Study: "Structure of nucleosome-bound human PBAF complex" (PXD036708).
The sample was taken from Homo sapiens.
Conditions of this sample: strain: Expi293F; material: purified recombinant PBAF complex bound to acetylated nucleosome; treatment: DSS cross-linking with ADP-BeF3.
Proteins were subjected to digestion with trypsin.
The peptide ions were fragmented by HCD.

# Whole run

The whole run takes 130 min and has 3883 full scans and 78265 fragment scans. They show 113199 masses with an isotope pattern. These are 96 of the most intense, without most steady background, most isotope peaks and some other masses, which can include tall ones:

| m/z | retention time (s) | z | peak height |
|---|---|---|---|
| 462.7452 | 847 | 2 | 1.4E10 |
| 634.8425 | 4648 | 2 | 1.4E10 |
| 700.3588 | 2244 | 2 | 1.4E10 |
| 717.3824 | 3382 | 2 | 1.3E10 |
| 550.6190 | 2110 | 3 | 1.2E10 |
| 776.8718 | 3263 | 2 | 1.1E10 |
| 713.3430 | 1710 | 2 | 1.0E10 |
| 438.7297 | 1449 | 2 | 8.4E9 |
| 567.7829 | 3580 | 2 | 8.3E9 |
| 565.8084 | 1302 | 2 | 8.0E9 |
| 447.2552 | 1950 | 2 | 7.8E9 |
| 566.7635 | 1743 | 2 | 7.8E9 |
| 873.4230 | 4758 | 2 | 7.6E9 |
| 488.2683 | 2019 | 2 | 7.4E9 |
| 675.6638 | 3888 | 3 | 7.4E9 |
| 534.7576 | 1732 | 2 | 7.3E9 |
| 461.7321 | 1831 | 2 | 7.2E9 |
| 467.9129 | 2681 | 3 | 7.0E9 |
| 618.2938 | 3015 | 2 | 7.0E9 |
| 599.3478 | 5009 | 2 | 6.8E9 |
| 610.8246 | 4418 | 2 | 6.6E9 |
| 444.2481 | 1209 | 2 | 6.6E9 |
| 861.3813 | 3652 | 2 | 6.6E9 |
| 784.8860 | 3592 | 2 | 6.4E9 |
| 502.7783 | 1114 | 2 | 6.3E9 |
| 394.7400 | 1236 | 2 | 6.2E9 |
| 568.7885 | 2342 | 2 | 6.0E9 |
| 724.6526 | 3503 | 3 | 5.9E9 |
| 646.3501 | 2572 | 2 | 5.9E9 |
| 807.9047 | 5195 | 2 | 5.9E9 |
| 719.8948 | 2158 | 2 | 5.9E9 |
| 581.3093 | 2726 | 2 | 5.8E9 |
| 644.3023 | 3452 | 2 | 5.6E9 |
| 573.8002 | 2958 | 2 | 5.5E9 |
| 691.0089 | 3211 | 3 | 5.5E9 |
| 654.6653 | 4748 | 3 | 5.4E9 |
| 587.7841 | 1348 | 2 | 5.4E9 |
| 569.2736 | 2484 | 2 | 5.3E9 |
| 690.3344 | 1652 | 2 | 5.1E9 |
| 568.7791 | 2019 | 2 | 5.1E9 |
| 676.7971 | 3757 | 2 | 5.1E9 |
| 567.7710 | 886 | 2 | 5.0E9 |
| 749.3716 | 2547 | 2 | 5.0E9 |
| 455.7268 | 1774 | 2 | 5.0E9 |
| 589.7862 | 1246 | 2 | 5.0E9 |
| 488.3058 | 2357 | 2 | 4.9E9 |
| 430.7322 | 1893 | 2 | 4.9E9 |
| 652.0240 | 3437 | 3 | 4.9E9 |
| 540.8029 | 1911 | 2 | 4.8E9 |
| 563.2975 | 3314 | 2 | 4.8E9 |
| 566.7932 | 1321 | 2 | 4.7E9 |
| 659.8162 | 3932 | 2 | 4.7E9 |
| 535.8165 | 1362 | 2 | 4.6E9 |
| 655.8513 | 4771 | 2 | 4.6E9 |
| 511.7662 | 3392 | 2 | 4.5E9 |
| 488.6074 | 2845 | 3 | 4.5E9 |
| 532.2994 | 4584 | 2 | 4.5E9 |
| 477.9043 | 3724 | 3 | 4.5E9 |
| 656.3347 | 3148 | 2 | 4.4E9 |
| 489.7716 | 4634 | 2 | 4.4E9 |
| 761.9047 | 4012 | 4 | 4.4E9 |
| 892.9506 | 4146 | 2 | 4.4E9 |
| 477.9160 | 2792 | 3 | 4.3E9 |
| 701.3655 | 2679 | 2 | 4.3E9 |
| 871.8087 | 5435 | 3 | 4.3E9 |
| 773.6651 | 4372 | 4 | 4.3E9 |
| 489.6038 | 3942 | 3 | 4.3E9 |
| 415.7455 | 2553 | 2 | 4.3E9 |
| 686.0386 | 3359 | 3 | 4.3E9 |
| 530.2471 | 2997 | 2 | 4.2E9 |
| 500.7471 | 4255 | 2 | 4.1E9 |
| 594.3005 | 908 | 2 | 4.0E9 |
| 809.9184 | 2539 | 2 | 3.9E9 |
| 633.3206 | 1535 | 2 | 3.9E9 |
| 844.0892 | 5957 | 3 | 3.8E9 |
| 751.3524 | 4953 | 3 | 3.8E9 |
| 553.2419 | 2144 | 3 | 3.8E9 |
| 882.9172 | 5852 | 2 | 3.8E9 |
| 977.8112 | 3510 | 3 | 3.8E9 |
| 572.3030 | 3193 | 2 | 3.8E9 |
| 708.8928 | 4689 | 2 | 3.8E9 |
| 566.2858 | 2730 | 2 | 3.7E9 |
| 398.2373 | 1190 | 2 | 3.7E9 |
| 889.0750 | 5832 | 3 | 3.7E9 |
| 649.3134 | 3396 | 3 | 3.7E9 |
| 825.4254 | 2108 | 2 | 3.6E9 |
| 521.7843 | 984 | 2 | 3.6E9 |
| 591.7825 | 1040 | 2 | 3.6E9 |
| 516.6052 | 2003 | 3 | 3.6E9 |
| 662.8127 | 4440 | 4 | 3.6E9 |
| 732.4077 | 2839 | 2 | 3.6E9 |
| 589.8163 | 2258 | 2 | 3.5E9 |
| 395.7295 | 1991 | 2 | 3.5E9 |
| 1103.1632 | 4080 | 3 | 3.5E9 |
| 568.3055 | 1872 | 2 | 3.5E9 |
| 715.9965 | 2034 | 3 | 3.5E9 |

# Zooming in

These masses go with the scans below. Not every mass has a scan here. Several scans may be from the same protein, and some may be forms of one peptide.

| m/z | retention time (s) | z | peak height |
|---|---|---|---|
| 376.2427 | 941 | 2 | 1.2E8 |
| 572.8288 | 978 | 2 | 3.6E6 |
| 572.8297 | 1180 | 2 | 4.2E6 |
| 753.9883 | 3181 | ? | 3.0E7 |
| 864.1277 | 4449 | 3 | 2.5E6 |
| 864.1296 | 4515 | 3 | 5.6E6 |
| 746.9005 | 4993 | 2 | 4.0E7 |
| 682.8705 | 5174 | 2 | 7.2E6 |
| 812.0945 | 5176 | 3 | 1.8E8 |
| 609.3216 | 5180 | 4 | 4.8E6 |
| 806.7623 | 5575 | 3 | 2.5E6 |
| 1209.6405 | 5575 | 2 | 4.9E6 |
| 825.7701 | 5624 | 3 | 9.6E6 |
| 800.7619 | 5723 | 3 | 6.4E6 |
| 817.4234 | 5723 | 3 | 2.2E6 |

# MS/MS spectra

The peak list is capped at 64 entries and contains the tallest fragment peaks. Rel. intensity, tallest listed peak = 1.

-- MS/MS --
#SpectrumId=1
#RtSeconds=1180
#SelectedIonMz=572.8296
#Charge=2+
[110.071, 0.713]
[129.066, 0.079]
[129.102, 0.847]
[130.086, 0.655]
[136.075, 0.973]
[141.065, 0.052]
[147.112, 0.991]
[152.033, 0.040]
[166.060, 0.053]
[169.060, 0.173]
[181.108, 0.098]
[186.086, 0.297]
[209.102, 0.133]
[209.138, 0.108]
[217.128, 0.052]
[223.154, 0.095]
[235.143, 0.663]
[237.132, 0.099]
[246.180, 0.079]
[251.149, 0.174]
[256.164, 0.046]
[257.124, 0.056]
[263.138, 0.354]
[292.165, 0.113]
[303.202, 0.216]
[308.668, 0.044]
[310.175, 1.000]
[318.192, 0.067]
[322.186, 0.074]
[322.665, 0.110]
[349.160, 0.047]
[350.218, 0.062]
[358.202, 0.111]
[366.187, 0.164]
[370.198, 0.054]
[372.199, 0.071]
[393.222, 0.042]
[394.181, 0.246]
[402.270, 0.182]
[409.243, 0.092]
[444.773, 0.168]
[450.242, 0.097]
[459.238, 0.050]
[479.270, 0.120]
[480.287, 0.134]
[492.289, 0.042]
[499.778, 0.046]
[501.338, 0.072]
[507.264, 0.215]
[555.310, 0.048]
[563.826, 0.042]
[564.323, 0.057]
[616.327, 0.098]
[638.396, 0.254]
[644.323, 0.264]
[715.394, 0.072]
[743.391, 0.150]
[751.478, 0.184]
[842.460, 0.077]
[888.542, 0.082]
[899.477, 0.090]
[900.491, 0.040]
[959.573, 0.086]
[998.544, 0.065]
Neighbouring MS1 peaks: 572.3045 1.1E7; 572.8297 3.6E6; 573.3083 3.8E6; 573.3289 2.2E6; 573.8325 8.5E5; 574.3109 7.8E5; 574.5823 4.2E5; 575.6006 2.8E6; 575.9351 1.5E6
Proposed peptide: GQAHIHVVGVK (99%)
Fragment matches:
| m/z | ion |
|---|---|
| 147.112 | y1 |
| 246.180 | y2 |
| 303.202 | y3 |
| 402.270 | y4 |
| 501.338 | y5 |
| 638.396 | y6 |
| 751.478 | y7 |
| 888.542 | y8 |
| 444.773 | y8++ |
| 959.573 | y9 |
| 480.287 | y9++ |
| 186.086 | b2 |
| 257.124 | b3 |
| 394.181 | b4 |
| 507.264 | b5 |
| 644.323 | b6 |
| 322.665 | b6++ |
| 743.391 | b7 |
| 372.199 | b7++ |
| 842.460 | b8 |
| 899.477 | b9 |
| 450.242 | b9++ |
| 998.544 | b10 |
| 499.778 | b10++ |
| 129.102 | y1-H2O |
| 130.086 | y1-NH3 |
| 169.060 | b2-NH3 |
| 366.187 | a4 |
| 479.270 | a5 |
| 616.327 | a6 |
| 715.394 | a7 |
| 563.826 | prec-H2O++ |
| 564.323 | prec-NH3++ |
| 181.108 | internal AH-CO |
| 209.102 | internal AH |
| 209.138 | internal HV-CO |
| 223.154 | internal HI-CO |
| 237.132 | internal HV |
| 251.149 | internal HI |
| 256.164 | internal VVG |
| 322.186 | internal AHI |
| 350.218 | internal IHV |
| 393.222 | internal HVVG |
| 110.071 | imm H |

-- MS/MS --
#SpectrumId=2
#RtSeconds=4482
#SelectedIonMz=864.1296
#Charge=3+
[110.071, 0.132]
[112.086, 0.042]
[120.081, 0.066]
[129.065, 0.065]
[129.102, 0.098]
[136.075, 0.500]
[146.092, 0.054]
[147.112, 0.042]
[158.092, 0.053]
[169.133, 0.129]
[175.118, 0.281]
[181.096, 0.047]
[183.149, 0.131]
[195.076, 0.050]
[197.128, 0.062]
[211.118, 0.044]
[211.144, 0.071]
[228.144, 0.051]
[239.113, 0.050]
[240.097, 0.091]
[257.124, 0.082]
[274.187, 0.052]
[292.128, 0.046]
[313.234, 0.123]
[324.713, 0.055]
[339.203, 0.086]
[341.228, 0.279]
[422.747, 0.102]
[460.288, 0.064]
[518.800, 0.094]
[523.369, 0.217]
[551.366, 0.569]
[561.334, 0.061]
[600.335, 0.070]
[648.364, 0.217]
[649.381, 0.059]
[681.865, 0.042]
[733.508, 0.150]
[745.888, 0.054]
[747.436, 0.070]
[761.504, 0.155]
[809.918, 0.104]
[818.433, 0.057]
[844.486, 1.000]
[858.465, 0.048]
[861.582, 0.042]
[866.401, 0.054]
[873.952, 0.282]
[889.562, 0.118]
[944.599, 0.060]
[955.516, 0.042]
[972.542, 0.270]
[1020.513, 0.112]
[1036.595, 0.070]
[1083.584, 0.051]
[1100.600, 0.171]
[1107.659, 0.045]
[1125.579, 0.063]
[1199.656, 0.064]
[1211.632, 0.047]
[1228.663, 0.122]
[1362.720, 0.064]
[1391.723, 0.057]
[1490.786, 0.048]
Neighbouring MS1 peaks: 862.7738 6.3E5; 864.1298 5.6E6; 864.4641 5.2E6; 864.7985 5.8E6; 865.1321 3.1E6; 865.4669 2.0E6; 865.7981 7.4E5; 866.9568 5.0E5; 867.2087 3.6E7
Proposed peptide: RAIPLPIQM[+15.9949]YYQQQPVSTSVVR (99%)
Fragment matches:
| m/z | ion |
|---|---|
| 175.118 | y1 |
| 274.187 | y2 |
| 460.288 | y4 |
| 561.334 | y5 |
| 648.364 | y6 |
| 747.436 | y7 |
| 844.486 | y8 |
| 422.747 | y8++ |
| 972.542 | y9 |
| 1100.600 | y10 |
| 1228.663 | y11 |
| 1391.723 | y12 |
| 1020.513 | y17++ |
| 1125.579 | y19++ |
| 228.144 | b2 |
| 341.228 | b3 |
| 551.366 | b5 |
| 324.713 | b6++ |
| 761.504 | b7 |
| 889.562 | b8 |
| 1036.595 | b9 |
| 518.800 | b9++ |
| 1199.656 | b10 |
| 600.335 | b10++ |
| 1362.720 | b11 |
| 681.865 | b11++ |
| 1490.786 | b12 |
| 745.888 | b12++ |
| 809.918 | b13++ |
| 873.952 | b14++ |
| 158.092 | y1-NH3 |
| 955.516 | y9-NH3 |
| 1083.584 | y10-NH3 |
| 1211.632 | y11-NH3 |
| 211.118 | b2-NH3 |
| 313.234 | a3 |
| 523.369 | a5 |
| 733.508 | a7 |
| 169.133 | internal PV-CO |
| 183.149 | internal IP-CO |
| 197.128 | internal PV |
| 211.144 | internal IP |
| 257.124 | internal QQ |
| 292.128 | internal YQ |
| 339.203 | internal PIQ |
| 112.086 | imm R-NH3 |
| 136.075 | imm Y |

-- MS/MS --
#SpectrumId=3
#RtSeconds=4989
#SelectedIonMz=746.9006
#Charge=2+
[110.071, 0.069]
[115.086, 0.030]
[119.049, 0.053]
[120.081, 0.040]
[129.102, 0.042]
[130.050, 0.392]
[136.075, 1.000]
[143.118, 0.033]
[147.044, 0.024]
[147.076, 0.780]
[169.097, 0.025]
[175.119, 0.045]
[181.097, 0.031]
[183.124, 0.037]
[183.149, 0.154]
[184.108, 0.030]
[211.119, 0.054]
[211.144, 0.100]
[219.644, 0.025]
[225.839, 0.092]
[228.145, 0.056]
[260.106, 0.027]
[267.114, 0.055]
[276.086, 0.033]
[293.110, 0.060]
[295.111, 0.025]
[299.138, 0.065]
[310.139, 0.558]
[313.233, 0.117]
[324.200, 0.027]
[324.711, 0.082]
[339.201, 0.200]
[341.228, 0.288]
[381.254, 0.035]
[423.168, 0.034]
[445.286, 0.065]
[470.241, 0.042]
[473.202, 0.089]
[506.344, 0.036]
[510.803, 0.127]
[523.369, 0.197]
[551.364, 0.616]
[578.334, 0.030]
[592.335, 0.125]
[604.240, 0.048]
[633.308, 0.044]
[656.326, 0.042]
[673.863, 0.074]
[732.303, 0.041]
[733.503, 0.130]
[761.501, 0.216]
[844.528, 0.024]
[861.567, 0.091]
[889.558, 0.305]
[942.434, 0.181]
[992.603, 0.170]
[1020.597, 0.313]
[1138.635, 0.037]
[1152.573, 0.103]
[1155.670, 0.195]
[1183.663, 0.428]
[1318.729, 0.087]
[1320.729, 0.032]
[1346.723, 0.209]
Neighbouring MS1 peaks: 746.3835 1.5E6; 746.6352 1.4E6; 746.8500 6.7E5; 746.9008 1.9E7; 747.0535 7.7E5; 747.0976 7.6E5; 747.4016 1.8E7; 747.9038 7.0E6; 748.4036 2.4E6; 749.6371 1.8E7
Relative to scan 2, the neutral mass is about 1097.58 Da lighter. The peaks in common include scan 2's b2, b3, b5, b6++, b7 and b8.
Proposed peptide: RAIPLPIQMYYQ (99%)
Fragment matches:
| m/z | ion |
|---|---|
| 147.076 | y1 |
| 310.139 | y2 |
| 473.202 | y3 |
| 604.240 | y4 |
| 732.303 | y5 |
| 942.434 | y7 |
| 1152.573 | y9 |
| 228.145 | b2 |
| 341.228 | b3 |
| 551.364 | b5 |
| 324.711 | b6++ |
| 761.501 | b7 |
| 381.254 | b7++ |
| 889.558 | b8 |
| 445.286 | b8++ |
| 1020.597 | b9 |
| 510.803 | b9++ |
| 1183.663 | b10 |
| 592.335 | b10++ |
| 1346.723 | b11 |
| 673.863 | b11++ |
| 130.050 | y1-NH3 |
| 293.110 | y2-NH3 |
| 211.119 | b2-NH3 |
| 324.200 | b3-NH3 |
| 313.233 | a3 |
| 523.369 | a5 |
| 733.503 | a7 |
| 861.567 | a8 |
| 992.603 | a9 |
| 1155.670 | a10 |
| 1318.729 | a11 |
| 183.149 | internal IP-CO |
| 211.144 | internal IP |
| 260.106 | internal QM |
| 267.114 | internal MY-CO |
| 295.111 | internal MY |
| 339.201 | internal PIQ |
| 423.168 | internal QMY |
| 470.241 | internal PIQM |
| 633.308 | internal PIQMY |
| 136.075 | imm Y |

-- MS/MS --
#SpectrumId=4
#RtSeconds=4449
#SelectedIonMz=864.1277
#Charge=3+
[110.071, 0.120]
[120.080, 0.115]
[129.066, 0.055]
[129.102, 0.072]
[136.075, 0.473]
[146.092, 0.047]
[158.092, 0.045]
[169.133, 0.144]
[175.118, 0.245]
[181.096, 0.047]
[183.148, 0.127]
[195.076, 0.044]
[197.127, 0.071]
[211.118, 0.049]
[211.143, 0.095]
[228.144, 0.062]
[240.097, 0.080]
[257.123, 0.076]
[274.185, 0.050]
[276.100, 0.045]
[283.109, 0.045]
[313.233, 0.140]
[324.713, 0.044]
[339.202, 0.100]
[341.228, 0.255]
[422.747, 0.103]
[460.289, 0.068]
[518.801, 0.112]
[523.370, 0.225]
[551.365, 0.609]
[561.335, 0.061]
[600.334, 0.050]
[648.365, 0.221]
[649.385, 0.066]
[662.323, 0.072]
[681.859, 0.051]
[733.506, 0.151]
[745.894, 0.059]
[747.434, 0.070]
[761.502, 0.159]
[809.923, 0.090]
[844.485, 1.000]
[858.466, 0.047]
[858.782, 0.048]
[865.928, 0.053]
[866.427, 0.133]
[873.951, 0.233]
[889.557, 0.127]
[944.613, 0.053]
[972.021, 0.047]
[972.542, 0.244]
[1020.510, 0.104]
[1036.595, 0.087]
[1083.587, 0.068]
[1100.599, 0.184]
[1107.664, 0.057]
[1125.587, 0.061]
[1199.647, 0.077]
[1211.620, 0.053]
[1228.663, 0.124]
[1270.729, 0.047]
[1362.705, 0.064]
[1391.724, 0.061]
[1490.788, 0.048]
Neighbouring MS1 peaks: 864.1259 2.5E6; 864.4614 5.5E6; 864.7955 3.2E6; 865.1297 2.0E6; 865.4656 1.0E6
Same precursor as scan 2. Shared peaks include scan 2's y8, y8++, y9, y10, y11, y12, y17++ and y19++.
Proposed peptide: RAIPLPIQM[+15.9949]YYQQQPVSTSVVR (99%)
Fragment matches:
| m/z | ion |
|---|---|
| 175.118 | y1 |
| 274.185 | y2 |
| 460.289 | y4 |
| 561.335 | y5 |
| 648.365 | y6 |
| 747.434 | y7 |
| 844.485 | y8 |
| 422.747 | y8++ |
| 972.542 | y9 |
| 1100.599 | y10 |
| 1228.663 | y11 |
| 1391.724 | y12 |
| 1020.510 | y17++ |
| 1125.587 | y19++ |
| 228.144 | b2 |
| 341.228 | b3 |
| 551.365 | b5 |
| 324.713 | b6++ |
| 761.502 | b7 |
| 889.557 | b8 |
| 1036.595 | b9 |
| 518.801 | b9++ |
| 1199.647 | b10 |
| 600.334 | b10++ |
| 1362.705 | b11 |
| 681.859 | b11++ |
| 1490.788 | b12 |
| 745.894 | b12++ |
| 809.923 | b13++ |
| 873.951 | b14++ |
| 972.021 | b16++ |
| 158.092 | y1-NH3 |
| 1083.587 | y10-NH3 |
| 211.118 | b2-NH3 |
| 313.233 | a3 |
| 523.370 | a5 |
| 733.506 | a7 |
| 169.133 | internal PV-CO |
| 183.148 | internal IP-CO |
| 197.127 | internal PV |
| 211.143 | internal IP |
| 257.123 | internal QQ |
| 276.100 | internal QM[+15.9949] |
| 339.202 | internal PIQ |
| 136.075 | imm Y |

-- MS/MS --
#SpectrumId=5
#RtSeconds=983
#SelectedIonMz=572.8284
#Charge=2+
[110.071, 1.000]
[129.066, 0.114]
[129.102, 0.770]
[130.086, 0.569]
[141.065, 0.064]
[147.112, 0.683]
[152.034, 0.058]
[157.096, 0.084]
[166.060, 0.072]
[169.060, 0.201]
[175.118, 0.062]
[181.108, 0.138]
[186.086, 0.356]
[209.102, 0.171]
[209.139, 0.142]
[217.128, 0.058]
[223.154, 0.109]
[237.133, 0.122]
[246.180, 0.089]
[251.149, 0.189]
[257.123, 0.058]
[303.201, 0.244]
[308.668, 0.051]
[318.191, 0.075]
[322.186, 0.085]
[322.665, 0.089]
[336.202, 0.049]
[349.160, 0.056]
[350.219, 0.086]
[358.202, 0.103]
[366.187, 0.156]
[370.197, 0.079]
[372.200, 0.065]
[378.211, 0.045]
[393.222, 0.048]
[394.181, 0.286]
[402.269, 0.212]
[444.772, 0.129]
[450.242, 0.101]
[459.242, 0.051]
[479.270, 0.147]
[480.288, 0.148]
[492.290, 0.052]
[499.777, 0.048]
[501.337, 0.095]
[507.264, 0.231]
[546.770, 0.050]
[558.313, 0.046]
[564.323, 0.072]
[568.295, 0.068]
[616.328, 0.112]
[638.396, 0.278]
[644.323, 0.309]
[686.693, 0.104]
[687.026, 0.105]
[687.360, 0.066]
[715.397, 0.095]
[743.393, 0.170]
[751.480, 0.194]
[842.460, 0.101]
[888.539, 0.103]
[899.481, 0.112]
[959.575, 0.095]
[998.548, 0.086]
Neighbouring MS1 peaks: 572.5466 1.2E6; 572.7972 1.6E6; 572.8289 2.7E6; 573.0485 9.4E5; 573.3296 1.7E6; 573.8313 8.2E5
Same precursor as scan 1, but 3 min earlier. The peaks in common include that scan's y4, y5, y6, y7, y8, y8++, y9 and y9++.
Proposed peptide: GQAHIHVVGVK (99%)
Fragment matches:
| m/z | ion |
|---|---|
| 147.112 | y1 |
| 246.180 | y2 |
| 303.201 | y3 |
| 402.269 | y4 |
| 501.337 | y5 |
| 638.396 | y6 |
| 751.480 | y7 |
| 888.539 | y8 |
| 444.772 | y8++ |
| 959.575 | y9 |
| 480.288 | y9++ |
| 186.086 | b2 |
| 257.123 | b3 |
| 394.181 | b4 |
| 507.264 | b5 |
| 644.323 | b6 |
| 322.665 | b6++ |
| 743.393 | b7 |
| 372.200 | b7++ |
| 842.460 | b8 |
| 899.481 | b9 |
| 450.242 | b9++ |
| 998.548 | b10 |
| 499.777 | b10++ |
| 129.102 | y1-H2O |
| 130.086 | y1-NH3 |
| 169.060 | b2-NH3 |
| 366.187 | a4 |
| 479.270 | a5 |
| 616.328 | a6 |
| 715.397 | a7 |
| 564.323 | prec-NH3++ |
| 157.096 | internal VG |
| 181.108 | internal AH-CO |
| 209.102 | internal AH |
| 209.139 | internal HV-CO |
| 223.154 | internal HI-CO |
| 237.133 | internal HV |
| 251.149 | internal HI |
| 322.186 | internal AHI |
| 336.202 | internal HVV |
| 350.219 | internal IHV |
| 393.222 | internal HVVG |
| 459.242 | internal AHIH |
| 110.071 | imm H |

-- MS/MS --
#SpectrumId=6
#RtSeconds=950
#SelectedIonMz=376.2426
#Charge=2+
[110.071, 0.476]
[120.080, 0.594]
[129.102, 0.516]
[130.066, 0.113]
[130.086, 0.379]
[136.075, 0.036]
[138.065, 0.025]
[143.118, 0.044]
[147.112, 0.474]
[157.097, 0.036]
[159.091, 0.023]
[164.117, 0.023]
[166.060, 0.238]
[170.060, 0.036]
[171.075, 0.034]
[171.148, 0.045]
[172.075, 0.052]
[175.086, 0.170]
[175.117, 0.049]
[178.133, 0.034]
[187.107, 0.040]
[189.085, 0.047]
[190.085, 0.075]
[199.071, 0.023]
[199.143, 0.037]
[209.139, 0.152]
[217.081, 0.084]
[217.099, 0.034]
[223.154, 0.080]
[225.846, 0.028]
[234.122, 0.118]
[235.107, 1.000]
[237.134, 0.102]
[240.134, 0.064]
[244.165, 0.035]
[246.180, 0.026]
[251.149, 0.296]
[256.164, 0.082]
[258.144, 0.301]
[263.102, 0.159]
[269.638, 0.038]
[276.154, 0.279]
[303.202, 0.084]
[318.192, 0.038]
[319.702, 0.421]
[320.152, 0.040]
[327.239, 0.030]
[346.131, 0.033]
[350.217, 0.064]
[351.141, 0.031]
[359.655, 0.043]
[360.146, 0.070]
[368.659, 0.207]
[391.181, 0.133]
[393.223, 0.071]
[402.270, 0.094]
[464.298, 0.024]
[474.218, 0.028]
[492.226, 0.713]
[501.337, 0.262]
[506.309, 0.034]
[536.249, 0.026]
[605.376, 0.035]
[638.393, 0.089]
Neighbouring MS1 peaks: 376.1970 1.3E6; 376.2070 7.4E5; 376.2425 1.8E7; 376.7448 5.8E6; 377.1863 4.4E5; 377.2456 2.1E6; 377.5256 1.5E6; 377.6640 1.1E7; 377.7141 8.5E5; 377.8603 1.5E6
Against scan 5, this peptide measures about 393.17 Da lighter. Shared peaks include that scan's y1, y2, y3, y4, y5 and y6. Shifted by that mass: that scan's b6 to 251.149 (b2 here), b7 to 350.217 (b3 here), b9 to 506.309 (b5 here), b10 to 605.376 (b6 here).
Proposed peptide: IHVVGVK (99%)
Fragment matches:
| m/z | ion |
|---|---|
| 147.112 | y1 |
| 246.180 | y2 |
| 303.202 | y3 |
| 402.270 | y4 |
| 501.337 | y5 |
| 638.393 | y6 |
| 319.702 | y6++ |
| 251.149 | b2 |
| 350.217 | b3 |
| 506.309 | b5 |
| 605.376 | b6 |
| 129.102 | y1-H2O |
| 130.086 | y1-NH3 |
| 223.154 | a2 |
| 256.164 | internal VVG |
| 393.223 | internal HVVG |
| 110.071 | imm H |

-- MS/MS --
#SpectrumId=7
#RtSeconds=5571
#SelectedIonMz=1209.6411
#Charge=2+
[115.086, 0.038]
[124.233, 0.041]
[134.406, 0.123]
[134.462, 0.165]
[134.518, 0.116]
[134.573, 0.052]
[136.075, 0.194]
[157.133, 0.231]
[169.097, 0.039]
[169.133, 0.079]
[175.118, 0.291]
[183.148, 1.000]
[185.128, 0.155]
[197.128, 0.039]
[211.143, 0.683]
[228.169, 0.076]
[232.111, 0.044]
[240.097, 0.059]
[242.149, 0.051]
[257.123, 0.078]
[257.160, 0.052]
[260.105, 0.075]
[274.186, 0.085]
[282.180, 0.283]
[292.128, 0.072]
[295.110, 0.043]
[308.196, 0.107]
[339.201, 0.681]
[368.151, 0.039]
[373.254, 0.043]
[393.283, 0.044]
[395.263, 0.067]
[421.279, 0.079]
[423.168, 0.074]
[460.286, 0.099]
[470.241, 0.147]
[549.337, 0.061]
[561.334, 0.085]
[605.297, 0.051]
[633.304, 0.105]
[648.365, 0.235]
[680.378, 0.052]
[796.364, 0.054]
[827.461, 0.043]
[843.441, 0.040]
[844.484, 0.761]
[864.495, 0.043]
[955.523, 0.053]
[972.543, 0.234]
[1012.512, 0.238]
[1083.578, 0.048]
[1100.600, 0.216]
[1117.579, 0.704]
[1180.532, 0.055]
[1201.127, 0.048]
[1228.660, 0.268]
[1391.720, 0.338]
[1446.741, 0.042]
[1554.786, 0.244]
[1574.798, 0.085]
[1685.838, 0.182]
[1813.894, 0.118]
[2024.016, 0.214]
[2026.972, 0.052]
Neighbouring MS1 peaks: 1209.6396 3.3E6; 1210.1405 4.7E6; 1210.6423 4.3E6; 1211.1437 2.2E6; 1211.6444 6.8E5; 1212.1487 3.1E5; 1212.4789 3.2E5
Against scan 4, the neutral mass is about 172.09 Da lighter. Shared peaks include scan 4's y4, y5, y6, y8, y9, y10, y11 and y12. Moved by the same mass: scan 4's b9 to 864.495 (b8 here).
Proposed peptide: AIPLPIQMYYQQQPVSTSVVR (99%)
Fragment matches:
| m/z | ion |
|---|---|
| 175.118 | y1 |
| 274.186 | y2 |
| 373.254 | y3 |
| 460.286 | y4 |
| 561.334 | y5 |
| 648.365 | y6 |
| 844.484 | y8 |
| 972.543 | y9 |
| 1100.600 | y10 |
| 1228.660 | y11 |
| 1391.720 | y12 |
| 1554.786 | y13 |
| 1685.838 | y14 |
| 1813.894 | y15 |
| 2024.016 | y17 |
| 1012.512 | y17++ |
| 1117.579 | y19++ |
| 185.128 | b2 |
| 282.180 | b3 |
| 395.263 | b4 |
| 864.495 | b8 |
| 1446.741 | b12 |
| 1574.798 | b13 |
| 257.160 | y2-NH3 |
| 827.461 | y8-NH3 |
| 955.523 | y9-NH3 |
| 1083.578 | y10-NH3 |
| 157.133 | a2 |
| 1201.127 | prec-NH3++ |
| 169.133 | internal PV-CO |
| 183.148 | internal IP-CO |
| 197.128 | internal PV |
| 211.143 | internal IP |
| 232.111 | internal QM-CO |
| 242.149 | internal IQ |
| 257.123 | internal QQ |
| 260.105 | internal QM |
| 292.128 | internal YQ |
| 295.110 | internal MY |
| 308.196 | internal PLP |
| 339.201 | internal PIQ |
| 421.279 | internal IPLP |
| 423.168 | internal QMY |
| 470.241 | internal PIQM |
| 549.337 | internal PLPIQ |
| 633.304 | internal PIQMY |
| 680.378 | internal PLPIQM |
| 796.364 | internal PIQMYY |
| 136.075 | imm Y |

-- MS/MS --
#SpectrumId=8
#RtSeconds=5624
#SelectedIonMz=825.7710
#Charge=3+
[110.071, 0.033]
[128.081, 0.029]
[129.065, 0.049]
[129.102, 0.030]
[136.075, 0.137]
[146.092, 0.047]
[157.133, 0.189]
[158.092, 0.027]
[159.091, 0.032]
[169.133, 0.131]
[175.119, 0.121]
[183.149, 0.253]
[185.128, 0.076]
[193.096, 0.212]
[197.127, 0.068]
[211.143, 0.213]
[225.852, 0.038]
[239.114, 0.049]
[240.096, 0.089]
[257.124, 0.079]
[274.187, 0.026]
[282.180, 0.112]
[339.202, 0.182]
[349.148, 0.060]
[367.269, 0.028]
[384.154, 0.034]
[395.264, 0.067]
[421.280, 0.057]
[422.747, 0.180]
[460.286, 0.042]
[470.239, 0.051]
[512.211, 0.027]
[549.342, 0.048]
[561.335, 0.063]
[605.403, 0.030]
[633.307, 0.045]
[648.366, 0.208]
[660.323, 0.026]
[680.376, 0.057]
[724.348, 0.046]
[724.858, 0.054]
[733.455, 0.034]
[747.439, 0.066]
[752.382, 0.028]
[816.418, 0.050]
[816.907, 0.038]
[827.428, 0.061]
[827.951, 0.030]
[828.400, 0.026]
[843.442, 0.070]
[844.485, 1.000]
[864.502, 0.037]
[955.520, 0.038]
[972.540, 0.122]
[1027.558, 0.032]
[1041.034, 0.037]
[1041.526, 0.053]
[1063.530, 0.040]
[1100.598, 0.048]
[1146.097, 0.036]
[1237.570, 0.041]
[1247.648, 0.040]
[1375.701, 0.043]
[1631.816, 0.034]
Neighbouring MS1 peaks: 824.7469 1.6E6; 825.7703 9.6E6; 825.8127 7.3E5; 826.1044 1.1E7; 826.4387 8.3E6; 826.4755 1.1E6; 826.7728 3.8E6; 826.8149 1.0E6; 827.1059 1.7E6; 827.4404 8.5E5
Proposed peptide: unassigned

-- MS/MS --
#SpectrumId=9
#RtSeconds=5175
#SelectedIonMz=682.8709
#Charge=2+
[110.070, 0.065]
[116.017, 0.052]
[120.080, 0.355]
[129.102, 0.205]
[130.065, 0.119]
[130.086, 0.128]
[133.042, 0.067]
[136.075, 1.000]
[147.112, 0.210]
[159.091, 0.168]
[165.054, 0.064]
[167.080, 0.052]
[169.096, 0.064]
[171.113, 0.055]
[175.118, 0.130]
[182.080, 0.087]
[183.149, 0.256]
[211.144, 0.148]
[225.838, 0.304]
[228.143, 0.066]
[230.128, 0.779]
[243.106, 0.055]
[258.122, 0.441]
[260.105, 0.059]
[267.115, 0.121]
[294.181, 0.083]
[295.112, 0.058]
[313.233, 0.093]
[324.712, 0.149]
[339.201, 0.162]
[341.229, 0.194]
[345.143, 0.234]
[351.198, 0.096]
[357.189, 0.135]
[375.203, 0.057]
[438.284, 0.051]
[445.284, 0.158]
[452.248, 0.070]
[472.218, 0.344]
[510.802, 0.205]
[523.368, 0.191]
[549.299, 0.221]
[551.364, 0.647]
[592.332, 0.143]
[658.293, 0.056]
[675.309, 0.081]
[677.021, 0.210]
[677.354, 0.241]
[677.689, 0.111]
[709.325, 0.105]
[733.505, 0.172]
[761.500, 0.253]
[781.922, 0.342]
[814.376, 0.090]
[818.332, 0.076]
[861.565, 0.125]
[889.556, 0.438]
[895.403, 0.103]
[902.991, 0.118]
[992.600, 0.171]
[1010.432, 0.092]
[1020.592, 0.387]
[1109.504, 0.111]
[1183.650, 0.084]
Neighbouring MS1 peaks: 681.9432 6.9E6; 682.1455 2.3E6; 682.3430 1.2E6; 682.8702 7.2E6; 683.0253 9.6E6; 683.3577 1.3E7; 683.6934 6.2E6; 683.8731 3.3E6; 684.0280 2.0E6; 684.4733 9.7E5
Compared with scan 3, the neutral mass is about 128.06 Da lighter. Shared peaks include that scan's b6++, b7, b8, b8++, b9, b9++, b10 and b10++. Shifted by that mass: scan 3's y2 to 182.080 (y1 here), y3 to 345.143 (y2 here), y7 to 814.376 (y6 here).
Proposed peptide: RAIPLPIQMYY (99%)
Fragment matches:
| m/z | ion |
|---|---|
| 182.080 | y1 |
| 345.143 | y2 |
| 814.376 | y6 |
| 228.143 | b2 |
| 341.229 | b3 |
| 438.284 | b4 |
| 551.364 | b5 |
| 324.712 | b6++ |
| 761.500 | b7 |
| 889.556 | b8 |
| 445.284 | b8++ |
| 1020.592 | b9 |
| 510.802 | b9++ |
| 1183.650 | b10 |
| 592.332 | b10++ |
| 313.233 | a3 |
| 523.368 | a5 |
| 733.505 | a7 |
| 861.565 | a8 |
| 992.600 | a9 |
| 339.201 | internal PIQ |
| 136.075 | imm Y |

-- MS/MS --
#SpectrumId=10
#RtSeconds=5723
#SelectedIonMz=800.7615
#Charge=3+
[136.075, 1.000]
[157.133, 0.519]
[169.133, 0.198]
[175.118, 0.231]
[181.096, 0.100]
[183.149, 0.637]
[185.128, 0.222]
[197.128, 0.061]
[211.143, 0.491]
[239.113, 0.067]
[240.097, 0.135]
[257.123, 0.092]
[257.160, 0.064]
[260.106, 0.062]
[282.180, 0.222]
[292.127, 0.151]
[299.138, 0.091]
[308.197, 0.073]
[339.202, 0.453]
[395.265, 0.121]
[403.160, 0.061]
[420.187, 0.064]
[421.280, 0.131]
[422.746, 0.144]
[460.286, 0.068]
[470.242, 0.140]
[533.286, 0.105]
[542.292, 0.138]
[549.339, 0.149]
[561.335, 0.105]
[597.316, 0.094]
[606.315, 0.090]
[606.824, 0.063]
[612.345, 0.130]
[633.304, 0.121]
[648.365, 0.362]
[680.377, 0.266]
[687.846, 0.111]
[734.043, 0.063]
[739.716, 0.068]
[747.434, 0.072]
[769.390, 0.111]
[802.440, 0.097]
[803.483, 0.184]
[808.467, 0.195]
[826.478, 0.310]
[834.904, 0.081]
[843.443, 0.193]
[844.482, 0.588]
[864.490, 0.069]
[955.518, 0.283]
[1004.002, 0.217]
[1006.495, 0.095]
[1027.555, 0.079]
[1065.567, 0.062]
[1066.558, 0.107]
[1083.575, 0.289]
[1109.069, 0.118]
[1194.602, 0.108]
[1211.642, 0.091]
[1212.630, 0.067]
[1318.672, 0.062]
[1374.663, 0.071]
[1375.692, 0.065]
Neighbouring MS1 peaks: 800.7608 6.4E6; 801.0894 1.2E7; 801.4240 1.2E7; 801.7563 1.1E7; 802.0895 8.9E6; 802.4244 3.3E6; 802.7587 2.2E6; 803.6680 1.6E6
Proposed peptide: no peptide assigned

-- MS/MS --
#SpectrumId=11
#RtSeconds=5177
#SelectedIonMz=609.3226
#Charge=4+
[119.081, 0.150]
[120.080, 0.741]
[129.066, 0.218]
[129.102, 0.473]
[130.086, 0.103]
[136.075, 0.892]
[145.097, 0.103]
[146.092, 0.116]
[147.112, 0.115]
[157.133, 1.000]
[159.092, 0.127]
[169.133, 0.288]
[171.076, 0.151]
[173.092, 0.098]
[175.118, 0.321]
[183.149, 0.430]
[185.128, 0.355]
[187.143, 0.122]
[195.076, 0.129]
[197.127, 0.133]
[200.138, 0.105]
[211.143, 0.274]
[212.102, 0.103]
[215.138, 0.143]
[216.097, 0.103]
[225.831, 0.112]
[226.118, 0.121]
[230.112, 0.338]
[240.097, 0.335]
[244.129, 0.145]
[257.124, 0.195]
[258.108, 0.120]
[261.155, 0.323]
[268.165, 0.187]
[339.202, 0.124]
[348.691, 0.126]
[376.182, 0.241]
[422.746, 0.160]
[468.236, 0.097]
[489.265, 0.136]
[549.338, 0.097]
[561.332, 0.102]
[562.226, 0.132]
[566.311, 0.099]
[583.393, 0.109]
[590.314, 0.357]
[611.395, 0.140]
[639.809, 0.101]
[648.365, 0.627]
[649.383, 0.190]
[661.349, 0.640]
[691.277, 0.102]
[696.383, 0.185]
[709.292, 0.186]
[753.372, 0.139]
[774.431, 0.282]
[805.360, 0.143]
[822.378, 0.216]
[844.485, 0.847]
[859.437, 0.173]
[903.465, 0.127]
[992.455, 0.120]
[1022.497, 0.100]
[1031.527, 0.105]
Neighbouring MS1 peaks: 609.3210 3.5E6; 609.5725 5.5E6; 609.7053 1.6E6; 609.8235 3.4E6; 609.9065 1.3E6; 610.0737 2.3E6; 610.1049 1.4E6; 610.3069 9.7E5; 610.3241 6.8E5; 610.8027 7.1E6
Compared with scan 7, the neutral mass is about 15.99 Da heavier. Shared peaks include that scan's b2, y1, y5, y6 and y8.
Proposed peptide: AIPLPIQM[+15.9949]YYQQQPVSTSVVR (90%)
Fragment matches:
| m/z | ion |
|---|---|
| 175.118 | y1 |
| 561.332 | y5 |
| 648.365 | y6 |
| 844.485 | y8 |
| 422.746 | y8++ |
| 185.128 | b2 |
| 157.133 | a2 |
| 339.202 | internal PIQ |
| 549.338 | internal PLPIQ |
| 136.075 | imm Y |

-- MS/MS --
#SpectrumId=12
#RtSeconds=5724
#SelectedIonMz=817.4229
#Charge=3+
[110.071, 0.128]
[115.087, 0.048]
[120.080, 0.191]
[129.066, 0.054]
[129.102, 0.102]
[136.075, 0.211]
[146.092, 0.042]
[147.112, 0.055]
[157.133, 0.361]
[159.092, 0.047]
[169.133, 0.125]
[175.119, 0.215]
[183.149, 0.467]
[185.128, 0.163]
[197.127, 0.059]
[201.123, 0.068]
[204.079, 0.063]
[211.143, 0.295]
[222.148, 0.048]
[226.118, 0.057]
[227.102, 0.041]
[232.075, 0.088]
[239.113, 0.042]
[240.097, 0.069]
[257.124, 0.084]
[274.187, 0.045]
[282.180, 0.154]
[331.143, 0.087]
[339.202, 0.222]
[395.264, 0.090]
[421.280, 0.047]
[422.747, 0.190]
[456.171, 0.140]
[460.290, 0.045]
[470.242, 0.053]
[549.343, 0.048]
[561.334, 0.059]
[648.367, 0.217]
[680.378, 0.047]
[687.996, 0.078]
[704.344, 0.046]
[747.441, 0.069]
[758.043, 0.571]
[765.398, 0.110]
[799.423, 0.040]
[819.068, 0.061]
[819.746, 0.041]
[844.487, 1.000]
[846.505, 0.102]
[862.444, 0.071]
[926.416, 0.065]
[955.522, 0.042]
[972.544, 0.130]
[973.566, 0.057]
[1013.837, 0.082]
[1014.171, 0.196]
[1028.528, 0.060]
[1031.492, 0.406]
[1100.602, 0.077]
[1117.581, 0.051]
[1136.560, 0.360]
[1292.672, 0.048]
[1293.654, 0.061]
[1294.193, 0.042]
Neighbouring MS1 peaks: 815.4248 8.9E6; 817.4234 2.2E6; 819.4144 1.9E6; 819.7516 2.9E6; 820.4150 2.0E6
Relative to scan 7, the neutral mass is about 31.98 Da heavier. Shared peaks include scan 7's y1, y2, y4, y5, y6, y8, y9 and y10.
Proposed peptide: AIPLPIQM[+31.9898]YYQQQPVSTSVVR (80%)
Fragment matches:
| m/z | ion |
|---|---|
| 175.119 | y1 |
| 274.187 | y2 |
| 460.290 | y4 |
| 561.334 | y5 |
| 648.367 | y6 |
| 747.441 | y7 |
| 844.487 | y8 |
| 422.747 | y8++ |
| 972.544 | y9 |
| 1100.602 | y10 |
| 185.128 | b2 |
| 282.180 | b3 |
| 395.264 | b4 |
| 955.522 | y9-NH3 |
| 157.133 | a2 |
| 339.202 | internal PIQ |
| 421.280 | internal IPLP |
| 136.075 | imm Y |

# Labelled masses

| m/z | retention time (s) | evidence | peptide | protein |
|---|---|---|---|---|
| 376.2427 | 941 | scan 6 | IHVVGVK | ARID2 |
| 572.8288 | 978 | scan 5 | GQAHIHVVGVK | ARID2 |
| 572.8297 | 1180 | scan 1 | GQAHIHVVGVK | ARID2 |
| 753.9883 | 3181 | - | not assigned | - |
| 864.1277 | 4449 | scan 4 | RAIPLPIQM[+15.9949]YYQQQPVSTSVVR | ARID2 |
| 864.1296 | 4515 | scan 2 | RAIPLPIQM[+15.9949]YYQQQPVSTSVVR | ARID2 |
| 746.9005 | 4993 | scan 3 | RAIPLPIQMYYQ | ARID2 |
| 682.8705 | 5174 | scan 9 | RAIPLPIQMYY | ARID2 |
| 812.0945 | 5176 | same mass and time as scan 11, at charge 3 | AIPLPIQM[+15.9949]YYQQQPVSTSVVR | ARID2 |
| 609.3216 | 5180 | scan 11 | AIPLPIQM[+15.9949]YYQQQPVSTSVVR | ARID2 |
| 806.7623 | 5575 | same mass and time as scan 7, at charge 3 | AIPLPIQMYYQQQPVSTSVVR | ARID2 |
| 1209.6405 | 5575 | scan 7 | AIPLPIQMYYQQQPVSTSVVR | ARID2 |
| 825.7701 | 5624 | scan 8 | not assigned | - |
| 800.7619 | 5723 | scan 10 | not assigned | - |
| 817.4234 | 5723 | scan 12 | AIPLPIQM[+31.9898]YYQQQPVSTSVVR (uncertain) | ARID2, if the peptide is right |

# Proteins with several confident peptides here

- Scans 1, 2, 3, 4, 5, 6, 7, 9 and 11: 6 peptides of AT-rich interactive domain-containing protein 2 (ARID2, Q68CP9). These scans cover residues 590-600 and 602-623 of its 1835 residues. Scan 12 may belong here too.